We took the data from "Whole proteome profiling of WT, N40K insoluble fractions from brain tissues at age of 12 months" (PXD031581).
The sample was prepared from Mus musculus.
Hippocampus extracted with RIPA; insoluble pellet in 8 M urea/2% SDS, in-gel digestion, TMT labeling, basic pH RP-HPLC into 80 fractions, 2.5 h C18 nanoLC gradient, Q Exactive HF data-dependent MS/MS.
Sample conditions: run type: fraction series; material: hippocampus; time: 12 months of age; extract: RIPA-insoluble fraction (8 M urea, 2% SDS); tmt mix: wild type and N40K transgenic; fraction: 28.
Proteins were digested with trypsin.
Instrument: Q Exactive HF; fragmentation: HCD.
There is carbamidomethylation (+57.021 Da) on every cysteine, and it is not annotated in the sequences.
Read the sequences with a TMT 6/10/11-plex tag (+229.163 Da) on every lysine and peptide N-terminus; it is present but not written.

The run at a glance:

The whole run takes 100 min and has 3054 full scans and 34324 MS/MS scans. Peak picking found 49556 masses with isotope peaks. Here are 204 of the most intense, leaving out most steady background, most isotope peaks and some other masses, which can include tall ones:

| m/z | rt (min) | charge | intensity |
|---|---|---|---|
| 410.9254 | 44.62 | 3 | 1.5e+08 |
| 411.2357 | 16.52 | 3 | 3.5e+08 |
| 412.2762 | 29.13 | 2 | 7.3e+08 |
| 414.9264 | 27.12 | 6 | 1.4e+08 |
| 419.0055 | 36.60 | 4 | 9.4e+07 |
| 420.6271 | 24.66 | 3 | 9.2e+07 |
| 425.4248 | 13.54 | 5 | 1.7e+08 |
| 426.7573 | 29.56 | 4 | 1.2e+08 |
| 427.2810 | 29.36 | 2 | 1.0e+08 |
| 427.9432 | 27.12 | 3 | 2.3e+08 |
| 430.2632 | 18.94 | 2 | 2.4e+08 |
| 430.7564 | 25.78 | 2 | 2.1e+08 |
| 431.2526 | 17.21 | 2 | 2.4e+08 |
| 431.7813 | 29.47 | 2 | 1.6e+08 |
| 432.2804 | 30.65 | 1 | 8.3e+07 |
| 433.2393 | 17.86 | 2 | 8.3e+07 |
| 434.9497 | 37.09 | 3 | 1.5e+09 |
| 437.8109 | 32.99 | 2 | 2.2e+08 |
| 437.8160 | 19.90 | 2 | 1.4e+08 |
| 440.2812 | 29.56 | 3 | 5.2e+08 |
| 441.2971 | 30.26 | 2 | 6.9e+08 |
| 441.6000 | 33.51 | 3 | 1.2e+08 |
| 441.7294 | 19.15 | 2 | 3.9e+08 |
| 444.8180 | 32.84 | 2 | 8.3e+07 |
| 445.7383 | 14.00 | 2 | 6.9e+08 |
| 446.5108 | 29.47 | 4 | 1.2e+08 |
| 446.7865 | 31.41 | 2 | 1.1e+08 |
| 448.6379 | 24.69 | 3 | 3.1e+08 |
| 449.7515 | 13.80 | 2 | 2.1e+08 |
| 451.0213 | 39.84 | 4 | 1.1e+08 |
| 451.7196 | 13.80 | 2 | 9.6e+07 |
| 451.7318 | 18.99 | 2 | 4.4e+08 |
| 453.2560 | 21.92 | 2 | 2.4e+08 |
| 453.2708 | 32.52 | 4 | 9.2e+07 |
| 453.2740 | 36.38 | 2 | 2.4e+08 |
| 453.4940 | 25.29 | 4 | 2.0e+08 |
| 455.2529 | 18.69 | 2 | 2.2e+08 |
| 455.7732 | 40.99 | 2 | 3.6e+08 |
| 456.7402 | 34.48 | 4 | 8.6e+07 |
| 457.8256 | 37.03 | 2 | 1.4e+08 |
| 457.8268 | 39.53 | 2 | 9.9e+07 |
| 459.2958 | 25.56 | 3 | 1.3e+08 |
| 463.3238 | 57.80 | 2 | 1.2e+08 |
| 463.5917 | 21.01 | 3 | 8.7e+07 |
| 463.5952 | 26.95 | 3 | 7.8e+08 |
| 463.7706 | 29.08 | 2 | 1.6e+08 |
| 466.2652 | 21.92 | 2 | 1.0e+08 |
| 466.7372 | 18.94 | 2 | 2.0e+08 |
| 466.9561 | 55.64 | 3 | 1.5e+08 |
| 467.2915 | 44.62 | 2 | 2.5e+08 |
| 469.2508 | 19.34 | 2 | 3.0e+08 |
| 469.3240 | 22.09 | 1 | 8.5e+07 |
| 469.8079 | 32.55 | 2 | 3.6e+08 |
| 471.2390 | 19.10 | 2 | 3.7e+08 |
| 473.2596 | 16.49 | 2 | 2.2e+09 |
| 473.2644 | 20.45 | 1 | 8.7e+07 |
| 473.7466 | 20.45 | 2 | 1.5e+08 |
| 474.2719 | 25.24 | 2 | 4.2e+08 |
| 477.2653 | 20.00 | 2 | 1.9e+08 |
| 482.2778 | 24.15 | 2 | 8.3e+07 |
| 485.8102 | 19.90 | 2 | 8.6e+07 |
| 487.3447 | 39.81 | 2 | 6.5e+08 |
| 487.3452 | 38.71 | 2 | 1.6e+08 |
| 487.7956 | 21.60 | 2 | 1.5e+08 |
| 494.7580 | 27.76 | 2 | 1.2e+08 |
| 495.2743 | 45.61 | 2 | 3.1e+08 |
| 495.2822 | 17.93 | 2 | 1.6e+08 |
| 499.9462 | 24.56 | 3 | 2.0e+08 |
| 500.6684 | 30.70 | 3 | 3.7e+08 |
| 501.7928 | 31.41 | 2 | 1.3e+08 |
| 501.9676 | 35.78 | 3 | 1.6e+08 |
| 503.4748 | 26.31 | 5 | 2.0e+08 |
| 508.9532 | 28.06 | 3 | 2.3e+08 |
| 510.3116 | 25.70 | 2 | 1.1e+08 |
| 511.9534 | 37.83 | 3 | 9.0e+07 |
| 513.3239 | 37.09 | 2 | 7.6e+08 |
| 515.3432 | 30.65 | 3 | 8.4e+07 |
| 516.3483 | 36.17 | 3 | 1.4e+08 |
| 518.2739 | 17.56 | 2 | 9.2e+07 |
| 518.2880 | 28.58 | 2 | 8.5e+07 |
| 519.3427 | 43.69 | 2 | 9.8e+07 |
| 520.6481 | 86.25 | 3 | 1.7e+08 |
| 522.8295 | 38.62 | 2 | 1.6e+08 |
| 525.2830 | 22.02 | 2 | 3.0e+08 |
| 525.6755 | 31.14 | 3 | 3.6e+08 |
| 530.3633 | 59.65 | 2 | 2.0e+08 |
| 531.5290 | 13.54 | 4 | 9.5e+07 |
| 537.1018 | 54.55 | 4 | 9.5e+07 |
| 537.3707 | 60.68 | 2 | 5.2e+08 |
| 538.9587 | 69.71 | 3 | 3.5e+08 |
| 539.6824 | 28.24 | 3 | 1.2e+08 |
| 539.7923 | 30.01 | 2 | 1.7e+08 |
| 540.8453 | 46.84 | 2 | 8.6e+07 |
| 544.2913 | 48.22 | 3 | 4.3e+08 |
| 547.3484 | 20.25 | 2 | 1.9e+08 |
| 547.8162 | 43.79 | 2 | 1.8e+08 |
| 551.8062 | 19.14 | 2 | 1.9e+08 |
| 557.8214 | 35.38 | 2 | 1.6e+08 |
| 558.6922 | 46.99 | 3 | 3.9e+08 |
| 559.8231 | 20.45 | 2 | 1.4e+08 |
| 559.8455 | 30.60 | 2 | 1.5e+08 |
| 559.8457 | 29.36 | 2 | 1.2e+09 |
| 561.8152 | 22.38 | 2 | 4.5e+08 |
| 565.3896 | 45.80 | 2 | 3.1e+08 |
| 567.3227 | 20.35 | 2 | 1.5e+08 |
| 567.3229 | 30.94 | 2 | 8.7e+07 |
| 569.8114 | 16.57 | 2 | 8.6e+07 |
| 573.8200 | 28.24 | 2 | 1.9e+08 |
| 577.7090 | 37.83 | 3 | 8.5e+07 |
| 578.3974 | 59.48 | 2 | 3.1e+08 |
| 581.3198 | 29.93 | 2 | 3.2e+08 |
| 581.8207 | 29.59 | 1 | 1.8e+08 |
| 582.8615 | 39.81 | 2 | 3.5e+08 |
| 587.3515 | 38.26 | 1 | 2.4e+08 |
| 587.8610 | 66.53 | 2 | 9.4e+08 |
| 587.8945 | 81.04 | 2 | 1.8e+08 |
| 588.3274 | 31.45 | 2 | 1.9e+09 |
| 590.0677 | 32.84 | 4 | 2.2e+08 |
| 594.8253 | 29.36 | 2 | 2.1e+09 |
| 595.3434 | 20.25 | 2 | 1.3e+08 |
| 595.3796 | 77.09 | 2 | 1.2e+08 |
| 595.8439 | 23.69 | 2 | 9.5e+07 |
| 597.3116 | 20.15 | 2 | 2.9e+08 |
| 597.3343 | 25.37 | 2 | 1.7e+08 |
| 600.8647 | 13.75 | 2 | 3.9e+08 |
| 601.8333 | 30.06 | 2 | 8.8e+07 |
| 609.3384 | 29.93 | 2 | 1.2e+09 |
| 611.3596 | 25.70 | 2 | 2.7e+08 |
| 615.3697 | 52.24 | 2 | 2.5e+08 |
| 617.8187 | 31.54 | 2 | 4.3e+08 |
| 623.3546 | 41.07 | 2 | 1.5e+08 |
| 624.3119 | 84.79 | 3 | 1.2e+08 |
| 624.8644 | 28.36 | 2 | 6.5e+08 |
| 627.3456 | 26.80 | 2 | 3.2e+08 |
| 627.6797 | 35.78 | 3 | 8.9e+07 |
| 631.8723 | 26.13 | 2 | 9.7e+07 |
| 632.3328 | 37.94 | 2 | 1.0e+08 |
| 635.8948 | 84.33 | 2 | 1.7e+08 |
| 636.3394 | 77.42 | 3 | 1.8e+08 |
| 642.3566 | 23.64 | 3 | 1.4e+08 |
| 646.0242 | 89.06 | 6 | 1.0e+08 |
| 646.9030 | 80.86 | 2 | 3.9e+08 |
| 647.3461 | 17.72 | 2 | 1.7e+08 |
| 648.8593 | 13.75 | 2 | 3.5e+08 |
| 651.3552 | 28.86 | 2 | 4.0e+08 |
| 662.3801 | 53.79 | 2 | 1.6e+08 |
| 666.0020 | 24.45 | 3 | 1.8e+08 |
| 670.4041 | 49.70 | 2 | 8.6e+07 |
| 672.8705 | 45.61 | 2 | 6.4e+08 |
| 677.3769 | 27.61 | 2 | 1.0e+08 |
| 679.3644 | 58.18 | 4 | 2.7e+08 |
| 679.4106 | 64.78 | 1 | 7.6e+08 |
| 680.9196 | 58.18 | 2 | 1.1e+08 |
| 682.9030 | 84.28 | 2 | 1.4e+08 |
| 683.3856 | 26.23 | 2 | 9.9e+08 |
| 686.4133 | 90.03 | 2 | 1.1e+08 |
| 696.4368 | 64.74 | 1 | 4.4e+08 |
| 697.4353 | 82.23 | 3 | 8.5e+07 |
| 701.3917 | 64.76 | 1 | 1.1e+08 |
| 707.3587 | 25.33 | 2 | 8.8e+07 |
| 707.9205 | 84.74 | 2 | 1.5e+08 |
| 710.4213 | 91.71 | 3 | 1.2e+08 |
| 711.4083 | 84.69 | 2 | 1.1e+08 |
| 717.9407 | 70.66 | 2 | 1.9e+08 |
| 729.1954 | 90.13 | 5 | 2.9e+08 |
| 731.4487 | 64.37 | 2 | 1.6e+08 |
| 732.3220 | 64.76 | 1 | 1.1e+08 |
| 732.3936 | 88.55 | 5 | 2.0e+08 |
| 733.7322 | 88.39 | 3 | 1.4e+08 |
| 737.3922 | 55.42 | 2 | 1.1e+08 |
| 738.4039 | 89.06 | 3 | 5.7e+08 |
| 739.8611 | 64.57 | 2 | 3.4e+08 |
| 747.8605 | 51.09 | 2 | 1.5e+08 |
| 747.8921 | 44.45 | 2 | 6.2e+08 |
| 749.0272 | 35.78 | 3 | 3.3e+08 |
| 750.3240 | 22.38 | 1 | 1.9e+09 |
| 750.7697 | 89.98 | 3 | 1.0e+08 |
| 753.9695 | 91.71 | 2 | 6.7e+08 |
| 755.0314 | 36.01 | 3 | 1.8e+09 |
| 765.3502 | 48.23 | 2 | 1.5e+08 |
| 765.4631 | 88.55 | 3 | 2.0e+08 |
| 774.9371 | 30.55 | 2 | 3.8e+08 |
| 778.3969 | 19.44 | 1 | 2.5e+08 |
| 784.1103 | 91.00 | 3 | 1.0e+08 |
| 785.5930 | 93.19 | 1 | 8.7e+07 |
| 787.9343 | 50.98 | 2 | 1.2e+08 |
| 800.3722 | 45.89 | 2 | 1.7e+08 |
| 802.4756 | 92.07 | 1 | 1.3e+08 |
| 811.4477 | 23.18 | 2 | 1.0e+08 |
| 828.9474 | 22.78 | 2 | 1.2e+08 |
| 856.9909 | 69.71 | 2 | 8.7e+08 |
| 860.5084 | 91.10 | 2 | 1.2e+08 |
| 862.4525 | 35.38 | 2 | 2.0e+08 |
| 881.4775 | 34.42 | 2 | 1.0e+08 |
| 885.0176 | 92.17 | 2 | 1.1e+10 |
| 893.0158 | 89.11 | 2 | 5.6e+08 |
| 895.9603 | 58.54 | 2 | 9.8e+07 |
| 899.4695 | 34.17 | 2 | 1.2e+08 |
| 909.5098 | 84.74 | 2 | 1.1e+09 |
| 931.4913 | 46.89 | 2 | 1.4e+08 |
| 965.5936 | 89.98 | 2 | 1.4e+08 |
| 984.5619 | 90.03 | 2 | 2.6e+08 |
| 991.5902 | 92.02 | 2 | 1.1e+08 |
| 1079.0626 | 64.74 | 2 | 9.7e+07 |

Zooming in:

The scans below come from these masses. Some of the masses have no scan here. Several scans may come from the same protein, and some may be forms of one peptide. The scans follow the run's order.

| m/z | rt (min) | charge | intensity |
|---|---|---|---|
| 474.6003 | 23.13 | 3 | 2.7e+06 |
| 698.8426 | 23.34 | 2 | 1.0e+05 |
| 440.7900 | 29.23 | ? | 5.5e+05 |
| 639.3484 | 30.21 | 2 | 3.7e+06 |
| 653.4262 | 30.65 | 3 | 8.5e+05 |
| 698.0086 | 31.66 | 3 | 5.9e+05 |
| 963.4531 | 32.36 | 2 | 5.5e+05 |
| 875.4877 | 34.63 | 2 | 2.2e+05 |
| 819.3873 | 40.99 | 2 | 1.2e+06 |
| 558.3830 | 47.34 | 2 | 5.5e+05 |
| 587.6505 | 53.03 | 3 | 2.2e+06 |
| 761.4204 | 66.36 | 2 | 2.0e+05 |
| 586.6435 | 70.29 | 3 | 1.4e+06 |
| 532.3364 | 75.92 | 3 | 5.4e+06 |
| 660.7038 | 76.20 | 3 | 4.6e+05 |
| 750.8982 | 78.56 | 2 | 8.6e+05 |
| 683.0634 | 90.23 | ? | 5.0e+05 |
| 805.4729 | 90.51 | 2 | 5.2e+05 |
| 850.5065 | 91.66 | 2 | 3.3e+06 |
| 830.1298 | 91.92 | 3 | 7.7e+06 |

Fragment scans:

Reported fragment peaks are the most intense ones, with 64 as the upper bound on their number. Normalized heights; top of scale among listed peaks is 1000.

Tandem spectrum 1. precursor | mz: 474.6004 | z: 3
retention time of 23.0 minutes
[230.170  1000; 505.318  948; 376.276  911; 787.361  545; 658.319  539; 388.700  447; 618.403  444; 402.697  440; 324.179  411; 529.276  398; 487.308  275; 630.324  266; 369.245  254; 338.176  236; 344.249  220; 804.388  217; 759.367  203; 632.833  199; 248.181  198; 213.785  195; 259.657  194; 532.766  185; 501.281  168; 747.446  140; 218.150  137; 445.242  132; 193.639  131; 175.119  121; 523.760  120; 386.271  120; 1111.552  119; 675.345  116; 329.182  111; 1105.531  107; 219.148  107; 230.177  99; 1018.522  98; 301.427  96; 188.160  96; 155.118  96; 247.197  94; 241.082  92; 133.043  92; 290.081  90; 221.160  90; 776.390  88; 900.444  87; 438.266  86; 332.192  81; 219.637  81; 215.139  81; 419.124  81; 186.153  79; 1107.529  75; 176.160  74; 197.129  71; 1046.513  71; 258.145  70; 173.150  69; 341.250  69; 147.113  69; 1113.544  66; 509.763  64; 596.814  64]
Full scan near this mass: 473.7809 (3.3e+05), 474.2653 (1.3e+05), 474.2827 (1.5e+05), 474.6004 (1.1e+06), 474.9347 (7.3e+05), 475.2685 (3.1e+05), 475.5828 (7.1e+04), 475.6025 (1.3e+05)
Assignments: 133.04: immonium C(cam); 193.64: b1²⁺; 230.17: cleaved tag; 290.08: int. CE; 338.18: b3²⁺; 376.28: y1; 386.27: b1; 402.70: b4²⁺; 419.12: int. CEE; 487.31: y2-H2O; 505.32: y2; 523.76: b6²⁺; 529.28: b2-NH3; 618.40: y3; 658.32: b3-NH3; 675.35: b3; 747.45: y4; 776.39: a4; 787.36: b4-NH3; 804.39: b4; 900.44: b5-NH3; 1018.52: a6; 1046.51: b6
Peptide candidates:
  RCEELEK [high]
From: V-type proton ATPase subunit a (Tcirg1, Q91W06)

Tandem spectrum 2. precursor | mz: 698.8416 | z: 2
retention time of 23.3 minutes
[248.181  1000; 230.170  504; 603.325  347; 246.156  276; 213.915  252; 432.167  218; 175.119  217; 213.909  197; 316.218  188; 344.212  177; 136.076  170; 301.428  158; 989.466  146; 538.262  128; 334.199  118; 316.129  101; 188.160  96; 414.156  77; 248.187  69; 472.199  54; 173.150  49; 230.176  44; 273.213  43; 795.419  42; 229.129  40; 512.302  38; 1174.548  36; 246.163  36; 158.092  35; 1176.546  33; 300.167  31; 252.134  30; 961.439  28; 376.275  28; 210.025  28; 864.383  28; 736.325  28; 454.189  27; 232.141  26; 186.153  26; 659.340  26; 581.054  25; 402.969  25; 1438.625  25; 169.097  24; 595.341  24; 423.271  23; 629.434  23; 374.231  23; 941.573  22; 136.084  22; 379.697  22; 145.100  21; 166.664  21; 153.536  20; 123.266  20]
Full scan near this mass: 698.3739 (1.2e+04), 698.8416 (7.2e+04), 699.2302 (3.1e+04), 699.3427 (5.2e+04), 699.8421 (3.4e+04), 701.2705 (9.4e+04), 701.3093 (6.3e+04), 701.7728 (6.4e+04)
Assignments: 136.08: immonium Y; 158.09: y1-NH3; 175.12: y1; 229.13: y2-NH3; 230.17: cleaved tag; 246.16: y2; 316.22: a1; 344.21: b1; 512.30: b3; 538.26: y4; 595.34: b4-CH4SO; 659.34: b4; 795.42: b6-CH4SO; 989.47: y9-CH4SO
Peptide candidates:
  NPAM(ox)AEYEAR [high]
From: E3 ubiquitin-protein ligase XIAP (Xiap, Q60989)

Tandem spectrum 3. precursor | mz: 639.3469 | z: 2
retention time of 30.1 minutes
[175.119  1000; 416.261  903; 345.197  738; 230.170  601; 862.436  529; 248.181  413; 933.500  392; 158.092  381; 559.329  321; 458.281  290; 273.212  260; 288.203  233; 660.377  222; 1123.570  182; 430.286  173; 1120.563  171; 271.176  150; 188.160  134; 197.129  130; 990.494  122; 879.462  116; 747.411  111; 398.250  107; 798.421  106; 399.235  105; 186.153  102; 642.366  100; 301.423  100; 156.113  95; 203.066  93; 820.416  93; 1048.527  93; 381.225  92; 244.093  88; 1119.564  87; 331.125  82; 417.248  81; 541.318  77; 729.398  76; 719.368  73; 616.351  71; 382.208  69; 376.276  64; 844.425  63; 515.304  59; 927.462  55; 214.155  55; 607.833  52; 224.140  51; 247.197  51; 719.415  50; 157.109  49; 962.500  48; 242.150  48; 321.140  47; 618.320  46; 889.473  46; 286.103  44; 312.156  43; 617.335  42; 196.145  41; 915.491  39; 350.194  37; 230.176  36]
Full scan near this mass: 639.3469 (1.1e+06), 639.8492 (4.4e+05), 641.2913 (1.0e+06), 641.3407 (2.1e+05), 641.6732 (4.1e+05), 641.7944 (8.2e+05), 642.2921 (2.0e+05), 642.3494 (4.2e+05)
Assignments: 157.11: y1-H2O; 158.09: y1-NH3; 175.12: y1; 203.07: int. SD; 214.16: int. QL-CO; 230.17: cleaved tag; 242.15: int. QL; 244.09: int. DQ; 271.18: y2-NH3; 288.20: y2; 331.13: int. SDQ; 345.20: b1; 398.25: y3-H2O; 399.24: y3-NH3; 416.26: y3; 430.29: a2; 458.28: b2; 541.32: b3-H2O; 559.33: b3; 618.32: y5; 642.37: b4-H2O; 660.38: b4; 719.37: y6; 719.42: a5; 729.40: b5-H2O; 747.41: b5; 820.42: y7; 844.43: b6-H2O; 862.44: b6; 915.49: y8-H2O; 933.50: y8; 962.50: a7; 990.49: b7
Peptide candidates:
  DLTTSDQLR [high]
From: Adhesion G protein-coupled receptor L3 (Adgrl3, Q80TS3)

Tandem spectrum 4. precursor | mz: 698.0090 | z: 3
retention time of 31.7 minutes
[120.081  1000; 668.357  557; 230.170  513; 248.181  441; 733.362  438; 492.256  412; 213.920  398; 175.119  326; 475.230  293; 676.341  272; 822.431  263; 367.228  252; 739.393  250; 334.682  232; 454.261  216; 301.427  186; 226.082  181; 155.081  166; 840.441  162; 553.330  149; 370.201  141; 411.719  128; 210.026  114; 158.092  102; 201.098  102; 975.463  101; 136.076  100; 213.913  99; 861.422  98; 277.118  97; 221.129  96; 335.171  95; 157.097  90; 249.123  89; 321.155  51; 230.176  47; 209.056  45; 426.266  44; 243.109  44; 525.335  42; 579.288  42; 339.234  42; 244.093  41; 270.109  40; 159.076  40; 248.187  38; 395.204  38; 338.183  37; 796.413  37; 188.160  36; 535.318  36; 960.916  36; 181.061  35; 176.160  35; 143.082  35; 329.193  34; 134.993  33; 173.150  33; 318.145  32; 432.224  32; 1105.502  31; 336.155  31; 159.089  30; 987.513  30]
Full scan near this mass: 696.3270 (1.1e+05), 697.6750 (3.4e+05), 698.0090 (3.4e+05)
Assignments: 120.08: immonium F; 136.08: immonium Y; 155.08: int. GP; 158.09: y1-NH3; 175.12: y1; 221.13: int. TF-CO; 226.08: int. EN-H2O; 230.17: cleaved tag; 243.11: int. NQ; 244.09: int. EN; 249.12: int. TF; 277.12: int. FE; 318.15: int. PGY; 321.16: y2-NH3; 334.68: b4²⁺; 338.18: y2; 339.23: a1; 367.23: b1; 370.20: b5²⁺; 395.20: y3; 411.72: b6-H2O²⁺; 426.27: a2; 454.26: b2; 475.23: y4-NH3; 492.26: y4; 525.34: a3; 535.32: b3-H2O; 553.33: b3; 579.29: y5; 668.36: b4; 676.34: y6; 733.36: y7; 739.39: b5; 822.43: b6-H2O; 840.44: b6; 861.42: y8; 975.46: y9; 987.51: b7
Peptide candidates:
  HSVDATFENQGPSPGYR as its M+1 isotope [high]
From: Voltage-dependent P/Q-type calcium channel subunit alpha-1A (Cacna1a, P97445)

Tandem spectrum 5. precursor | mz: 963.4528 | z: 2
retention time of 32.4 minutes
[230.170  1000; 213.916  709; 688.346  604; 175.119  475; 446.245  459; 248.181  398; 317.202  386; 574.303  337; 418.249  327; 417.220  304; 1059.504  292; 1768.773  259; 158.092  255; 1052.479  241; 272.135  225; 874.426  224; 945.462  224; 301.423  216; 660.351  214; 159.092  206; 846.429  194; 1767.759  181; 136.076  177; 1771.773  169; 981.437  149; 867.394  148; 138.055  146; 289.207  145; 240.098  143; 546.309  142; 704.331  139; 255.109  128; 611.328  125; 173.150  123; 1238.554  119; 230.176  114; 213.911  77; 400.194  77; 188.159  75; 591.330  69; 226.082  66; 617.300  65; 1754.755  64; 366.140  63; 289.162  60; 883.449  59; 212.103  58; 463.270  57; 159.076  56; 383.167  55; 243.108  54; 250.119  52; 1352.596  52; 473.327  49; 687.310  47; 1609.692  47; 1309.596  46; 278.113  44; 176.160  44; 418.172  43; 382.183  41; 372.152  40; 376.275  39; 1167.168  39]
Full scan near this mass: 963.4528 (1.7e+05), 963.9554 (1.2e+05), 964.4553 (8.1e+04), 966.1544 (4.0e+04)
Assignments: -
Peptide candidates: unknown

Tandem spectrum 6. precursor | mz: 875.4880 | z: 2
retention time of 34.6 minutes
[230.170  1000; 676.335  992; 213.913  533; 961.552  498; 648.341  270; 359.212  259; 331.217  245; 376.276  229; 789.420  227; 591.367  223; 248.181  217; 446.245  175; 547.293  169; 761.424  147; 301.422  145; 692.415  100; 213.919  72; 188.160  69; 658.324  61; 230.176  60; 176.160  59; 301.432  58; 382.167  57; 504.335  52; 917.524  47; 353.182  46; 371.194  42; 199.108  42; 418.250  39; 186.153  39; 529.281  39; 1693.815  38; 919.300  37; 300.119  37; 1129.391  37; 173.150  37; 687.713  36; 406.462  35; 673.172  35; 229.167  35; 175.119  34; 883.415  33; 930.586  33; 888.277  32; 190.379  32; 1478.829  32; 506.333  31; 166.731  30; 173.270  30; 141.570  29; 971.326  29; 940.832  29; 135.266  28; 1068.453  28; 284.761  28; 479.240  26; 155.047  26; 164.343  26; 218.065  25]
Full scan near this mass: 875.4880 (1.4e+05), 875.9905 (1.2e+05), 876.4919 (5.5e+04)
Assignments: 199.11: int. PT; 230.17: cleaved tag; 331.22: a1; 359.21: b1; 371.19: int. PTAT; 376.28: y1; 418.25: a2; 446.25: b2; 504.34: y2; 529.28: b3-H2O; 547.29: b3; 591.37: y3; 648.34: a4; 658.32: b4-H2O; 676.34: b4; 692.42: y4; 761.42: a5; 789.42: b5; 961.55: y7
Peptide candidates:
  ESTEIPTATSQK [high]
From: Ral GTPase activating protein, alpha subunit 1 (Ralgapa1, A0A2I3BRX9)

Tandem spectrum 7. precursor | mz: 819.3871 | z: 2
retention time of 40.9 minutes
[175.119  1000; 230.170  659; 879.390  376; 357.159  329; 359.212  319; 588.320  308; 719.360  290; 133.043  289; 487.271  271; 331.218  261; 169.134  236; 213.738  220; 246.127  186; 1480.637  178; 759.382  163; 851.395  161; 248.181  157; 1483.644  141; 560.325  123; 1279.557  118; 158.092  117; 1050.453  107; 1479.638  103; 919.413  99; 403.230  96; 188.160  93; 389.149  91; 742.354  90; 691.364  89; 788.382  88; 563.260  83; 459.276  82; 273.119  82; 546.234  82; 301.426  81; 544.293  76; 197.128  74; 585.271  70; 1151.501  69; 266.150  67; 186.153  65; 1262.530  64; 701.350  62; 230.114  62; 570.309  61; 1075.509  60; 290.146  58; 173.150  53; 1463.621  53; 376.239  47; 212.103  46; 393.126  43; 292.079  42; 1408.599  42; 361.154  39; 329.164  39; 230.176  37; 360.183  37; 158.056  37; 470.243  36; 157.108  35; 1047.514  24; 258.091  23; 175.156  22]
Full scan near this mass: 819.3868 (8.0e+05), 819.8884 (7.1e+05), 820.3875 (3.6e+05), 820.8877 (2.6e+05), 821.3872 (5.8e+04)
Assignments: 133.04: immonium C(cam); 157.11: y1-H2O; 158.09: y1-NH3; 169.13: int. PV-CO; 175.12: y1; 197.13: int. PV; 212.10: int. QT-H2O; 230.11: int. QT; 230.17: cleaved tag; 258.09: int. CP; 273.12: y2-NH3; 290.15: y2; 292.08: int. MC; 331.22: a1; 357.16: int. CPV; 359.21: b1; 361.15: int. QTM; 389.15: int. CLD; 393.13: int. TMC; 403.23: y3; 459.28: a2; 470.24: b2-NH3; 487.27: b2; 546.23: y4-NH3; 560.33: a3; 563.26: y4; 570.31: b3-H2O; 585.27: int. PVCLD; 588.32: b3; 691.36: a4; 701.35: b4-H2O; 719.36: b4; 742.35: y6-NH3; 759.38: y6; 851.40: a5; 879.39: b5; 919.41: y7; 1047.51: a7; 1050.45: y8; 1075.51: b7; 1151.50: y9; 1262.53: y10-NH3; 1279.56: y10
Peptide candidates:
  EQTMCPVCLDR [high]
From: E3 ubiquitin-protein ligase MIB1 (Mib1, Q80SY4)

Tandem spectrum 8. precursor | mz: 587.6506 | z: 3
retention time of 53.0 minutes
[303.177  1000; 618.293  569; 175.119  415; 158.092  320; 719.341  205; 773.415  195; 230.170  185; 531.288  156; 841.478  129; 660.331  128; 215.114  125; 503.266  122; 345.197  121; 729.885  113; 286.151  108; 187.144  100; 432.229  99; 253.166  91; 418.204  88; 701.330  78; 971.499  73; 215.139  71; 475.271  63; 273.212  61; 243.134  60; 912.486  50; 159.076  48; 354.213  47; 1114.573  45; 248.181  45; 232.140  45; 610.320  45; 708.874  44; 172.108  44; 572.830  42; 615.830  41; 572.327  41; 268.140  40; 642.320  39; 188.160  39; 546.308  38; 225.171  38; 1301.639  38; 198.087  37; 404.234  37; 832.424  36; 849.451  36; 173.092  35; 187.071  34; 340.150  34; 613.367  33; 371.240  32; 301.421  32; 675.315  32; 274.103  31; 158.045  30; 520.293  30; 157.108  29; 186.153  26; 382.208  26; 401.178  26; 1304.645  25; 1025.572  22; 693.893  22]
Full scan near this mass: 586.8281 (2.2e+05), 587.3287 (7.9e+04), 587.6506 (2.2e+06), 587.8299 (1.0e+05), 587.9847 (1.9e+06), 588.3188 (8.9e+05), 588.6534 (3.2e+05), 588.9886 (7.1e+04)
Assignments: 157.11: y1-H2O; 158.09: y1-NH3; 159.08: int. SA; 175.12: y1; 187.07: int. AD; 187.14: int. TL-CO; 215.11: y2-NH3; 215.14: int. TL; 230.17: cleaved tag; 232.14: y2; 243.13: int. LE; 274.10: int. SAD; 286.15: y3-NH3; 303.18: y3; 345.20: b1; 371.24: int. TLR; 401.18: y4-NH3; 404.23: a2; 418.20: y4; 432.23: b2; 475.27: a3; 503.27: b3; 531.29: y5; 572.33: y10²⁺; 572.83: y10²⁺+i; 615.83: b9²⁺; 618.29: b4; 642.32: y6-H2O; 660.33: y6; 701.33: b5-H2O; 708.87: y13²⁺; 719.34: b5; 729.89: b11²⁺; 773.42: y7; 832.42: b6; 912.49: y8-NH3; 971.50: b7-NH3; 1025.57: y9-NH3
Peptide candidates:
  DSADTLRLELDAGR [high]
From: Neurexin-1 (Nrxn1, Q9CS84)

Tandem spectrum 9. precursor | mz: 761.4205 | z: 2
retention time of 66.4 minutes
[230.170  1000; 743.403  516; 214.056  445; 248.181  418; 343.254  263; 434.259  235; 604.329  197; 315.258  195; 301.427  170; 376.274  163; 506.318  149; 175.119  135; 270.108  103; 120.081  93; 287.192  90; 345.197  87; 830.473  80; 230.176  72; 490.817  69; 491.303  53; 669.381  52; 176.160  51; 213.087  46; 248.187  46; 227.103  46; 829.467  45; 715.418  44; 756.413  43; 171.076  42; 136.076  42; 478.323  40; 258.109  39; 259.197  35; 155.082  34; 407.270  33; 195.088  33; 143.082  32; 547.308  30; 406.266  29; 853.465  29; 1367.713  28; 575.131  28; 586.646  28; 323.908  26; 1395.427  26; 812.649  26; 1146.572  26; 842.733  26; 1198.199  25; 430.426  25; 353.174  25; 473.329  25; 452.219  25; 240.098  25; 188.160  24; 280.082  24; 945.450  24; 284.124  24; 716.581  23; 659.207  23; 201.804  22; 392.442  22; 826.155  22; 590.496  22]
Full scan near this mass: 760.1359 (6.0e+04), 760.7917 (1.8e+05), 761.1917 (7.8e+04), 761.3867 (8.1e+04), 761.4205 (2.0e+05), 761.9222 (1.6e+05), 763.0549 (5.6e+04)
Assignments: 120.08: immonium F; 136.08: immonium Y; 230.17: cleaved tag; 315.26: a1; 343.25: b1; 376.27: y1; 478.32: a2; 491.30: y2; 506.32: b2; 669.38: b3; 756.41: b4; 853.47: y5; 1146.57: b7
Peptide candidates:
  LYYSFQDK [high]
From: Serine/threonine-protein kinase LATS2 (Lats2, Q7TSJ6) (or a close relative)

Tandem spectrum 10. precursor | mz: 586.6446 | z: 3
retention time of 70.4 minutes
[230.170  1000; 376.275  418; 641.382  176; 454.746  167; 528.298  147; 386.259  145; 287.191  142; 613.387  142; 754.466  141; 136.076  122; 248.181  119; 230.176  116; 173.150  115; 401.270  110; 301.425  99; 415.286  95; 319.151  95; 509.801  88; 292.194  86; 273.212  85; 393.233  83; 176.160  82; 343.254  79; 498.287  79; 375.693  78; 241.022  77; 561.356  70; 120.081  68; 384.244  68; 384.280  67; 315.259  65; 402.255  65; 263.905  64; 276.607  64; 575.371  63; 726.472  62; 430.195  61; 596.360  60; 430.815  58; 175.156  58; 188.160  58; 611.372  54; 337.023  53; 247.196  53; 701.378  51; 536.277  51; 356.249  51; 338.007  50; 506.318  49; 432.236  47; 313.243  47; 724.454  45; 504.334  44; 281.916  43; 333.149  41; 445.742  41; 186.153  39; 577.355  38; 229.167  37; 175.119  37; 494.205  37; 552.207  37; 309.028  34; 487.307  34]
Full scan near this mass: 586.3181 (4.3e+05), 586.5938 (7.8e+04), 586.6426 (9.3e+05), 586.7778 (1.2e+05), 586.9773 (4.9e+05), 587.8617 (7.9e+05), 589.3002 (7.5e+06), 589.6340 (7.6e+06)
Assignments: -
Peptide candidates: no reliable match

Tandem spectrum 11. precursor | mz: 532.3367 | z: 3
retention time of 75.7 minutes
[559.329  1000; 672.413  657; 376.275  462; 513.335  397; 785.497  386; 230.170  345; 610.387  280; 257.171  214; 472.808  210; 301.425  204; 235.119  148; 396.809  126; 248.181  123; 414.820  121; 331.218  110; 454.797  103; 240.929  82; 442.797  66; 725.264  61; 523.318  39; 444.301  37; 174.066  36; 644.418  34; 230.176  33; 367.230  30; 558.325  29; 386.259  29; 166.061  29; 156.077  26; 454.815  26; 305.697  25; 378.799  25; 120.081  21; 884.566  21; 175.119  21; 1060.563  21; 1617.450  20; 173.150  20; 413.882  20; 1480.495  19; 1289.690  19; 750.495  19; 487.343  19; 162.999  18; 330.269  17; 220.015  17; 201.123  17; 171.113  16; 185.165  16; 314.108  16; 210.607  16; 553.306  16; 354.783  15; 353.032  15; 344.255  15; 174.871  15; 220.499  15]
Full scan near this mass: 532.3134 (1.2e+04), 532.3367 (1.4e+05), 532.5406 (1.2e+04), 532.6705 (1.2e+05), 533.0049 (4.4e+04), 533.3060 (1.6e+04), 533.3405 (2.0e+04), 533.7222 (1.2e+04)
Assignments: 201.12: int. VT; 230.17: cleaved tag; 235.12: int. PH; 257.17: y2²⁺; 305.70: y3²⁺; 331.22: b1; 376.28: y1; 444.30: b2; 513.34: y2; 559.33: b3; 610.39: y3; 644.42: a4; 672.41: b4; 785.50: b5; 884.57: b6
Peptide candidates:
  TLDLLVTPHK [high]
From: Voltage-dependent P/Q-type calcium channel subunit alpha-1A (Cacna1a, P97445)

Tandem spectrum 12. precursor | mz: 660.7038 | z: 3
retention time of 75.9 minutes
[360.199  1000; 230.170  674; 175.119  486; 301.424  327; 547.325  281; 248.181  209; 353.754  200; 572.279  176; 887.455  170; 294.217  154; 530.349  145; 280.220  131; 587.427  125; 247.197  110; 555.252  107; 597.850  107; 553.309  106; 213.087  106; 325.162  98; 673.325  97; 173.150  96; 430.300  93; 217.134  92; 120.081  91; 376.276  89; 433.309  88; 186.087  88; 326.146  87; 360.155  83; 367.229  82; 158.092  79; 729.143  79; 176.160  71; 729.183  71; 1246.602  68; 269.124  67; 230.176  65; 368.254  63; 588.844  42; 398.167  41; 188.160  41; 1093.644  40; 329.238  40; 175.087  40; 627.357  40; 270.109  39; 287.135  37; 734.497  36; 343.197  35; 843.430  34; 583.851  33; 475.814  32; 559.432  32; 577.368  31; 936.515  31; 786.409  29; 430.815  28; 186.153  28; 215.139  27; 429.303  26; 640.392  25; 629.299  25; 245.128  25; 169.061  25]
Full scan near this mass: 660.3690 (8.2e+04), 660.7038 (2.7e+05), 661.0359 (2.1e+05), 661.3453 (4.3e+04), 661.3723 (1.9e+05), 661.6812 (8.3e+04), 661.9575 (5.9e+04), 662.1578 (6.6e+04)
Assignments: 120.08: immonium F; 158.09: y1-NH3; 175.12: y1; 186.09: int. GQ; 213.09: int. PD; 215.14: int. TL; 217.13: int. FP-CO; 230.17: cleaved tag; 245.13: int. FP; 270.11: int. PDG; 294.22: b1²⁺; 360.16: int. PFD; 360.20: y3; 398.17: int. PDGQ; 547.33: b5²⁺; 555.25: y5-NH3; 559.43: a1; 572.28: y5; 587.43: b1; 588.84: b6-H2O²⁺; 597.85: b6²⁺; 673.33: y6; 734.50: b2; 786.41: y7; 887.46: y8; 1093.64: b5; 1246.60: y11
Peptide candidates:
  KFPFDTLTPDGQR [high]
From: Vascular endothelial growth factor receptor 1 (Flt1, P35969)

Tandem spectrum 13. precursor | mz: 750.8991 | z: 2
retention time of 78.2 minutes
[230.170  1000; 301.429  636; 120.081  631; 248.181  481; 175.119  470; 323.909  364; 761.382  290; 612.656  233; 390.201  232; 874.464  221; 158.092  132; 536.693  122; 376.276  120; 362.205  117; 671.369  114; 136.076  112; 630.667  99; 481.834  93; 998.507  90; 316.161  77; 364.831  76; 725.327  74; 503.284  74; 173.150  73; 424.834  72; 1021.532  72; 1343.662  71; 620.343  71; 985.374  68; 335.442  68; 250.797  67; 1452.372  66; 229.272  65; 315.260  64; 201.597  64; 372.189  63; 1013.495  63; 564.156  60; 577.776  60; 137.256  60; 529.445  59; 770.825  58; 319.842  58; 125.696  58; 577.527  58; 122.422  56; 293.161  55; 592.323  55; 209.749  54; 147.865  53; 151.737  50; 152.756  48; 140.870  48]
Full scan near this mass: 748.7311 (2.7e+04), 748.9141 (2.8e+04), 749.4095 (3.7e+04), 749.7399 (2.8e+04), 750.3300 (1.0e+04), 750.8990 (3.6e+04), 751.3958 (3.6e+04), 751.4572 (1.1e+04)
Assignments: 120.08: immonium F; 158.09: y1-NH3; 175.12: y1; 230.17: cleaved tag; 316.16: y3-NH3; 362.21: a1; 372.19: int. LNSG; 390.20: b1; 503.28: b2; 761.38: b5; 874.46: b6; 998.51: y9; 1021.53: b7
Peptide candidates:
  CLNSGLFFASR [high]
From: Sphingomyelin phosphodiesterase 3 (Smpd3, Q9JJY3)

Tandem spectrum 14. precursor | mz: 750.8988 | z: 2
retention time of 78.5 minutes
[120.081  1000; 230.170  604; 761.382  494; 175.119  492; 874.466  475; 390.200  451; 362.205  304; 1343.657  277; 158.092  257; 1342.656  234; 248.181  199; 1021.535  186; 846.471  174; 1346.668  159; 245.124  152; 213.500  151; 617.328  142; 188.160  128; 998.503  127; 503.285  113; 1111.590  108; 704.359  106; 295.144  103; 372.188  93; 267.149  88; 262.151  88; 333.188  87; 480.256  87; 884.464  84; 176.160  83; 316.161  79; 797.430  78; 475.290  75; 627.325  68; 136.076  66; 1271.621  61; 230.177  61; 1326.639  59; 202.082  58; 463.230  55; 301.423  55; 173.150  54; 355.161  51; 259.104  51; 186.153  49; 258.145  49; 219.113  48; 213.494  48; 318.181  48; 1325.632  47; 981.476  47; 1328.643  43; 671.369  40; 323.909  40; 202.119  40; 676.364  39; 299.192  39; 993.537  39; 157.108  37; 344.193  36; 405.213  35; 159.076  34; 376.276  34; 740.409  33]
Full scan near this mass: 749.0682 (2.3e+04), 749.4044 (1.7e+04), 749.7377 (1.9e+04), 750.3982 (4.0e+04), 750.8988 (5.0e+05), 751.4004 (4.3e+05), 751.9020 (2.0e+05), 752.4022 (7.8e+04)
The same precursor as scan 13 and at about the same time. Shared peaks include that scan's b1, b2, b5, b6, b7, y1 and y9.
Assignments: 120.08: immonium F; 157.11: y1-H2O; 158.09: y1-NH3; 159.08: int. AS; 175.12: y1; 202.08: int. NS; 219.11: int. FA; 230.17: cleaved tag; 245.12: y2-NH3; 258.15: int. SGL; 259.10: int. NSG; 262.15: y2; 267.15: int. FF-CO; 295.14: int. FF; 316.16: y3-NH3; 318.18: int. GLF; 333.19: y3; 362.21: a1; 372.19: int. LNSG; 390.20: b1; 405.21: int. SGLF; 463.23: y4-NH3; 475.29: a2; 480.26: y4; 503.29: b2; 617.33: b3; 627.33: y5; 676.36: a4; 704.36: b4; 740.41: y6; 761.38: b5; 797.43: y7; 846.47: a6; 874.47: b6; 884.46: y8; 981.48: y9-NH3; 993.54: a7; 998.50: y9; 1021.54: b7; 1111.59: y10
Peptide candidates:
  CLNSGLFFASR [high]
From: Sphingomyelin phosphodiesterase 3 (Smpd3, Q9JJY3)

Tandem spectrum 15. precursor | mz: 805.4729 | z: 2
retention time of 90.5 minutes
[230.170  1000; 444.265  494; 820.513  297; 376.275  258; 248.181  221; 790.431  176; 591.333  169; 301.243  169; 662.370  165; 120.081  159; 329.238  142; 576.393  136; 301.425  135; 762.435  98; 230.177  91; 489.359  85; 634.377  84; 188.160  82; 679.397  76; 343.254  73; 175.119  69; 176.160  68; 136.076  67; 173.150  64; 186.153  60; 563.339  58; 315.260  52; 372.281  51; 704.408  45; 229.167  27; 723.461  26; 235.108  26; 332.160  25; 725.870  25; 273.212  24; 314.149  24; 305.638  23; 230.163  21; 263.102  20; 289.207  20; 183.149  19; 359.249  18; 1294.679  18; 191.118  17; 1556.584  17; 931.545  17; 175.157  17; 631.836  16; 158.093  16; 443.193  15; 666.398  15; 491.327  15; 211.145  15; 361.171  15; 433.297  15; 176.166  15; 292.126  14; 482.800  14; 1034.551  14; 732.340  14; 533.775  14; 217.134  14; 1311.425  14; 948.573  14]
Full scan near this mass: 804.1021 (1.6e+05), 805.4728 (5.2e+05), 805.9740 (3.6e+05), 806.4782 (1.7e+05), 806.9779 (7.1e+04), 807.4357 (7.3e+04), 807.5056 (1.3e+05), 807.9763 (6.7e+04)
Assignments: 120.08: immonium F; 230.17: cleaved tag; 235.11: int. FS; 263.10: int. DF; 301.24: a1; 314.15: int. PFS-H2O; 329.24: b1; 332.16: int. PFS; 359.25: y1-NH3; 376.28: y1; 444.27: b2; 489.36: y2; 563.34: a3; 576.39: y3; 591.33: b3; 634.38: a4; 662.37: b4; 723.46: y4; 762.44: a5; 790.43: b5; 820.51: y5; 931.55: y6-NH3; 948.57: y6; 1034.55: b7
Peptide candidates:
  VDFAQPFSLK [high]
From: Glycerol-3-phosphate acyltransferase 1, mitochondrial (Gpam, Q61586)

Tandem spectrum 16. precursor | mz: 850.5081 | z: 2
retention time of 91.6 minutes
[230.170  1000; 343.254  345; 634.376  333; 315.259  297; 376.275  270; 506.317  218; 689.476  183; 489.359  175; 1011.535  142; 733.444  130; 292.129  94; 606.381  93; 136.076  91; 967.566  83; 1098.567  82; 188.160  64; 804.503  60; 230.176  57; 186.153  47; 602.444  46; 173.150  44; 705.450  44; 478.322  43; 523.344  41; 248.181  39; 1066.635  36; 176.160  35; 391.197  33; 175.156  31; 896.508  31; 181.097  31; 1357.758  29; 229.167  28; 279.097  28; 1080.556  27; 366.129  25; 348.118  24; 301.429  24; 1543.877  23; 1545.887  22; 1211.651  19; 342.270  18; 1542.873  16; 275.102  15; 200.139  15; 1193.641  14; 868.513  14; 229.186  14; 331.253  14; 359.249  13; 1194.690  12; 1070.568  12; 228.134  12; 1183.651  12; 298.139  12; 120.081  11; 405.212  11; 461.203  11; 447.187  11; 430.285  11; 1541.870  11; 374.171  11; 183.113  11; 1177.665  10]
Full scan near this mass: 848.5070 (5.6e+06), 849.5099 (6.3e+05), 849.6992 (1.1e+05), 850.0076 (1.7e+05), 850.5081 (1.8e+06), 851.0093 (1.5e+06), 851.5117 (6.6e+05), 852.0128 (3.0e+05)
Assignments: 136.08: immonium Y; 200.14: int. QV-CO; 228.13: int. QV; 230.17: cleaved tag; 279.10: int. YD; 292.13: int. YQ; 315.26: a1; 343.25: b1; 348.12: int. YDS-H2O; 359.25: y1-NH3; 366.13: int. YDS; 376.28: y1; 391.20: int. YQV; 478.32: a2; 489.36: y2; 506.32: b2; 602.44: y3; 606.38: a3; 634.38: b3; 689.48: y4; 705.45: a4; 733.44: b4; 804.50: y5; 868.51: a5; 896.51: b5; 967.57: y6; 1011.54: b6; 1066.64: y7; 1070.57: a7; 1080.56: b7-H2O; 1098.57: b7; 1177.67: y8-NH3; 1183.65: a8; 1193.64: b8-H2O; 1194.69: y8; 1211.65: b8; 1357.76: y9
Peptide candidates:
  IYQVYDSILK [high]
From: AP-2 complex subunit beta (Ap2b1, Q9DBG3)

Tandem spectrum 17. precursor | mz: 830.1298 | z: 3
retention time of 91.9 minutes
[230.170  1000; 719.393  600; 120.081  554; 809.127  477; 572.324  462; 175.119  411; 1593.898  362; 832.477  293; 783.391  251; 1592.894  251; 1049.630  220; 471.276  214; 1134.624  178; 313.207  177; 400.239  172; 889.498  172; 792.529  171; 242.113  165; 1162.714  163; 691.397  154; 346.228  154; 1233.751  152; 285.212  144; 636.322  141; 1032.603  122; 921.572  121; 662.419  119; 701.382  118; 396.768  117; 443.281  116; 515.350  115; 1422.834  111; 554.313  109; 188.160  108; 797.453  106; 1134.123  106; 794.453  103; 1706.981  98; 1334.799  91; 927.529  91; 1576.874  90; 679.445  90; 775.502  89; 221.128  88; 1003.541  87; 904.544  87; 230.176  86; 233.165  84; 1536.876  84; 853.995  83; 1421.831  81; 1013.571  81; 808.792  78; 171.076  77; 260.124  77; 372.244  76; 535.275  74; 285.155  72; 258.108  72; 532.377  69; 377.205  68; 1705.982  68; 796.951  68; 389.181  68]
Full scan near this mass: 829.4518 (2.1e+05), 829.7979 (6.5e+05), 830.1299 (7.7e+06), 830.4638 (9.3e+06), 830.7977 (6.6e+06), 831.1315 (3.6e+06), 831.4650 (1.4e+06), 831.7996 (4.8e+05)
Assignments: 120.08: immonium F; 175.12: y1; 230.17: cleaved tag; 242.11: int. SAT-H2O; 260.12: int. SAT; 285.16: int. IGN; 377.21: b1; 396.77: y4²⁺; 400.24: b2-CH4SO; 471.28: b3-CH4SO; 515.35: y2-NH3; 532.38: y2; 535.28: b3; 572.32: b4-CH4SO; 636.32: b4; 662.42: y3-NH3; 679.45: y3; 719.39: b5-CH4SO; 775.50: y4-NH3; 783.39: b5; 792.53: y4; 796.95: y12²⁺; 797.45: y12²⁺+i; 808.79: parent-CH4SO³⁺; 832.48: b6-CH4SO; 889.50: b7-CH4SO; 904.54: y5-NH3; 921.57: y5; 1003.54: b8-CH4SO; 1032.60: y6-NH3; 1049.63: y6; 1162.71: y7; 1233.75: y8; 1334.80: y9; 1421.83: y10; 1422.83: y10+i; 1592.89: y12; 1593.90: y12+i; 1705.98: y13; 1706.98: y13+i
Peptide candidates:
  M(ox)SATFIGNSTAIQELFKR [medium]
  M(ox)ASTFIGNSTAIQELFKR [very low]
More than one peptide fits the precursor and some of the fragments.

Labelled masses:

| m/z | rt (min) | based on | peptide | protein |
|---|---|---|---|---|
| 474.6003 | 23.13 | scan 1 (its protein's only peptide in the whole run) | RCEELEK | Tcirg1 (rests on one peptide) |
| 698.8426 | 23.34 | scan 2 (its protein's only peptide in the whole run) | NPAM(ox)AEYEAR | Xiap (rests on one peptide) |
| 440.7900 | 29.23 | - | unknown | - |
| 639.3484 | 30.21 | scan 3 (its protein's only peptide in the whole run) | DLTTSDQLR | Adgrl3 (rests on one peptide) |
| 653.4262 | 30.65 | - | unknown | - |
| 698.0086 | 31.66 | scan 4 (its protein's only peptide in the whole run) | HSVDATFENQGPSPGYR as its M+1 isotope | Cacna1a (rests on one peptide) |
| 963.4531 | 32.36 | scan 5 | unknown | - |
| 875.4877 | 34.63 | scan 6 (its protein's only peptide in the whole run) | ESTEIPTATSQK | Ralgapa1 (rests on one peptide) |
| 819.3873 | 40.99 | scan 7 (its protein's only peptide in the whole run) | EQTMCPVCLDR | Mib1 (rests on one peptide) |
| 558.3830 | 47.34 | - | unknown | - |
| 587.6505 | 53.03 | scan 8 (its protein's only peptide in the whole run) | DSADTLRLELDAGR | Nrxn1 (rests on one peptide) |
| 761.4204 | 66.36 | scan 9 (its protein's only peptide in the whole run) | LYYSFQDK | Lats2 (or a close relative) (rests on one peptide) |
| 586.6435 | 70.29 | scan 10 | unknown | - |
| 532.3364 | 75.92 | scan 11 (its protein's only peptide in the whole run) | TLDLLVTPHK | Cacna1a (rests on one peptide) |
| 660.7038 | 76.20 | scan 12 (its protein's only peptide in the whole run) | KFPFDTLTPDGQR | Flt1 (rests on one peptide) |
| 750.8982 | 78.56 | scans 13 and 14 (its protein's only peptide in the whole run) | CLNSGLFFASR | Smpd3 (rests on one peptide) |
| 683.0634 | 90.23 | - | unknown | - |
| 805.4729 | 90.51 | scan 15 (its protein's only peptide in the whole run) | VDFAQPFSLK | Gpam (rests on one peptide) |
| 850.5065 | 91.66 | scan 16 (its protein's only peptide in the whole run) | IYQVYDSILK | Ap2b1 (rests on one peptide) |
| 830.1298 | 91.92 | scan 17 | M(ox)SATFIGNSTAIQELFKR (uncertain) | - |

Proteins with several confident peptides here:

- Scans 4 and 11: 2 peptides of Voltage-dependent P/Q-type calcium channel subunit alpha-1A (Cacna1a, P97445). These scans cover residues 1419-1435 and 1889-1898 of its 2368 residues.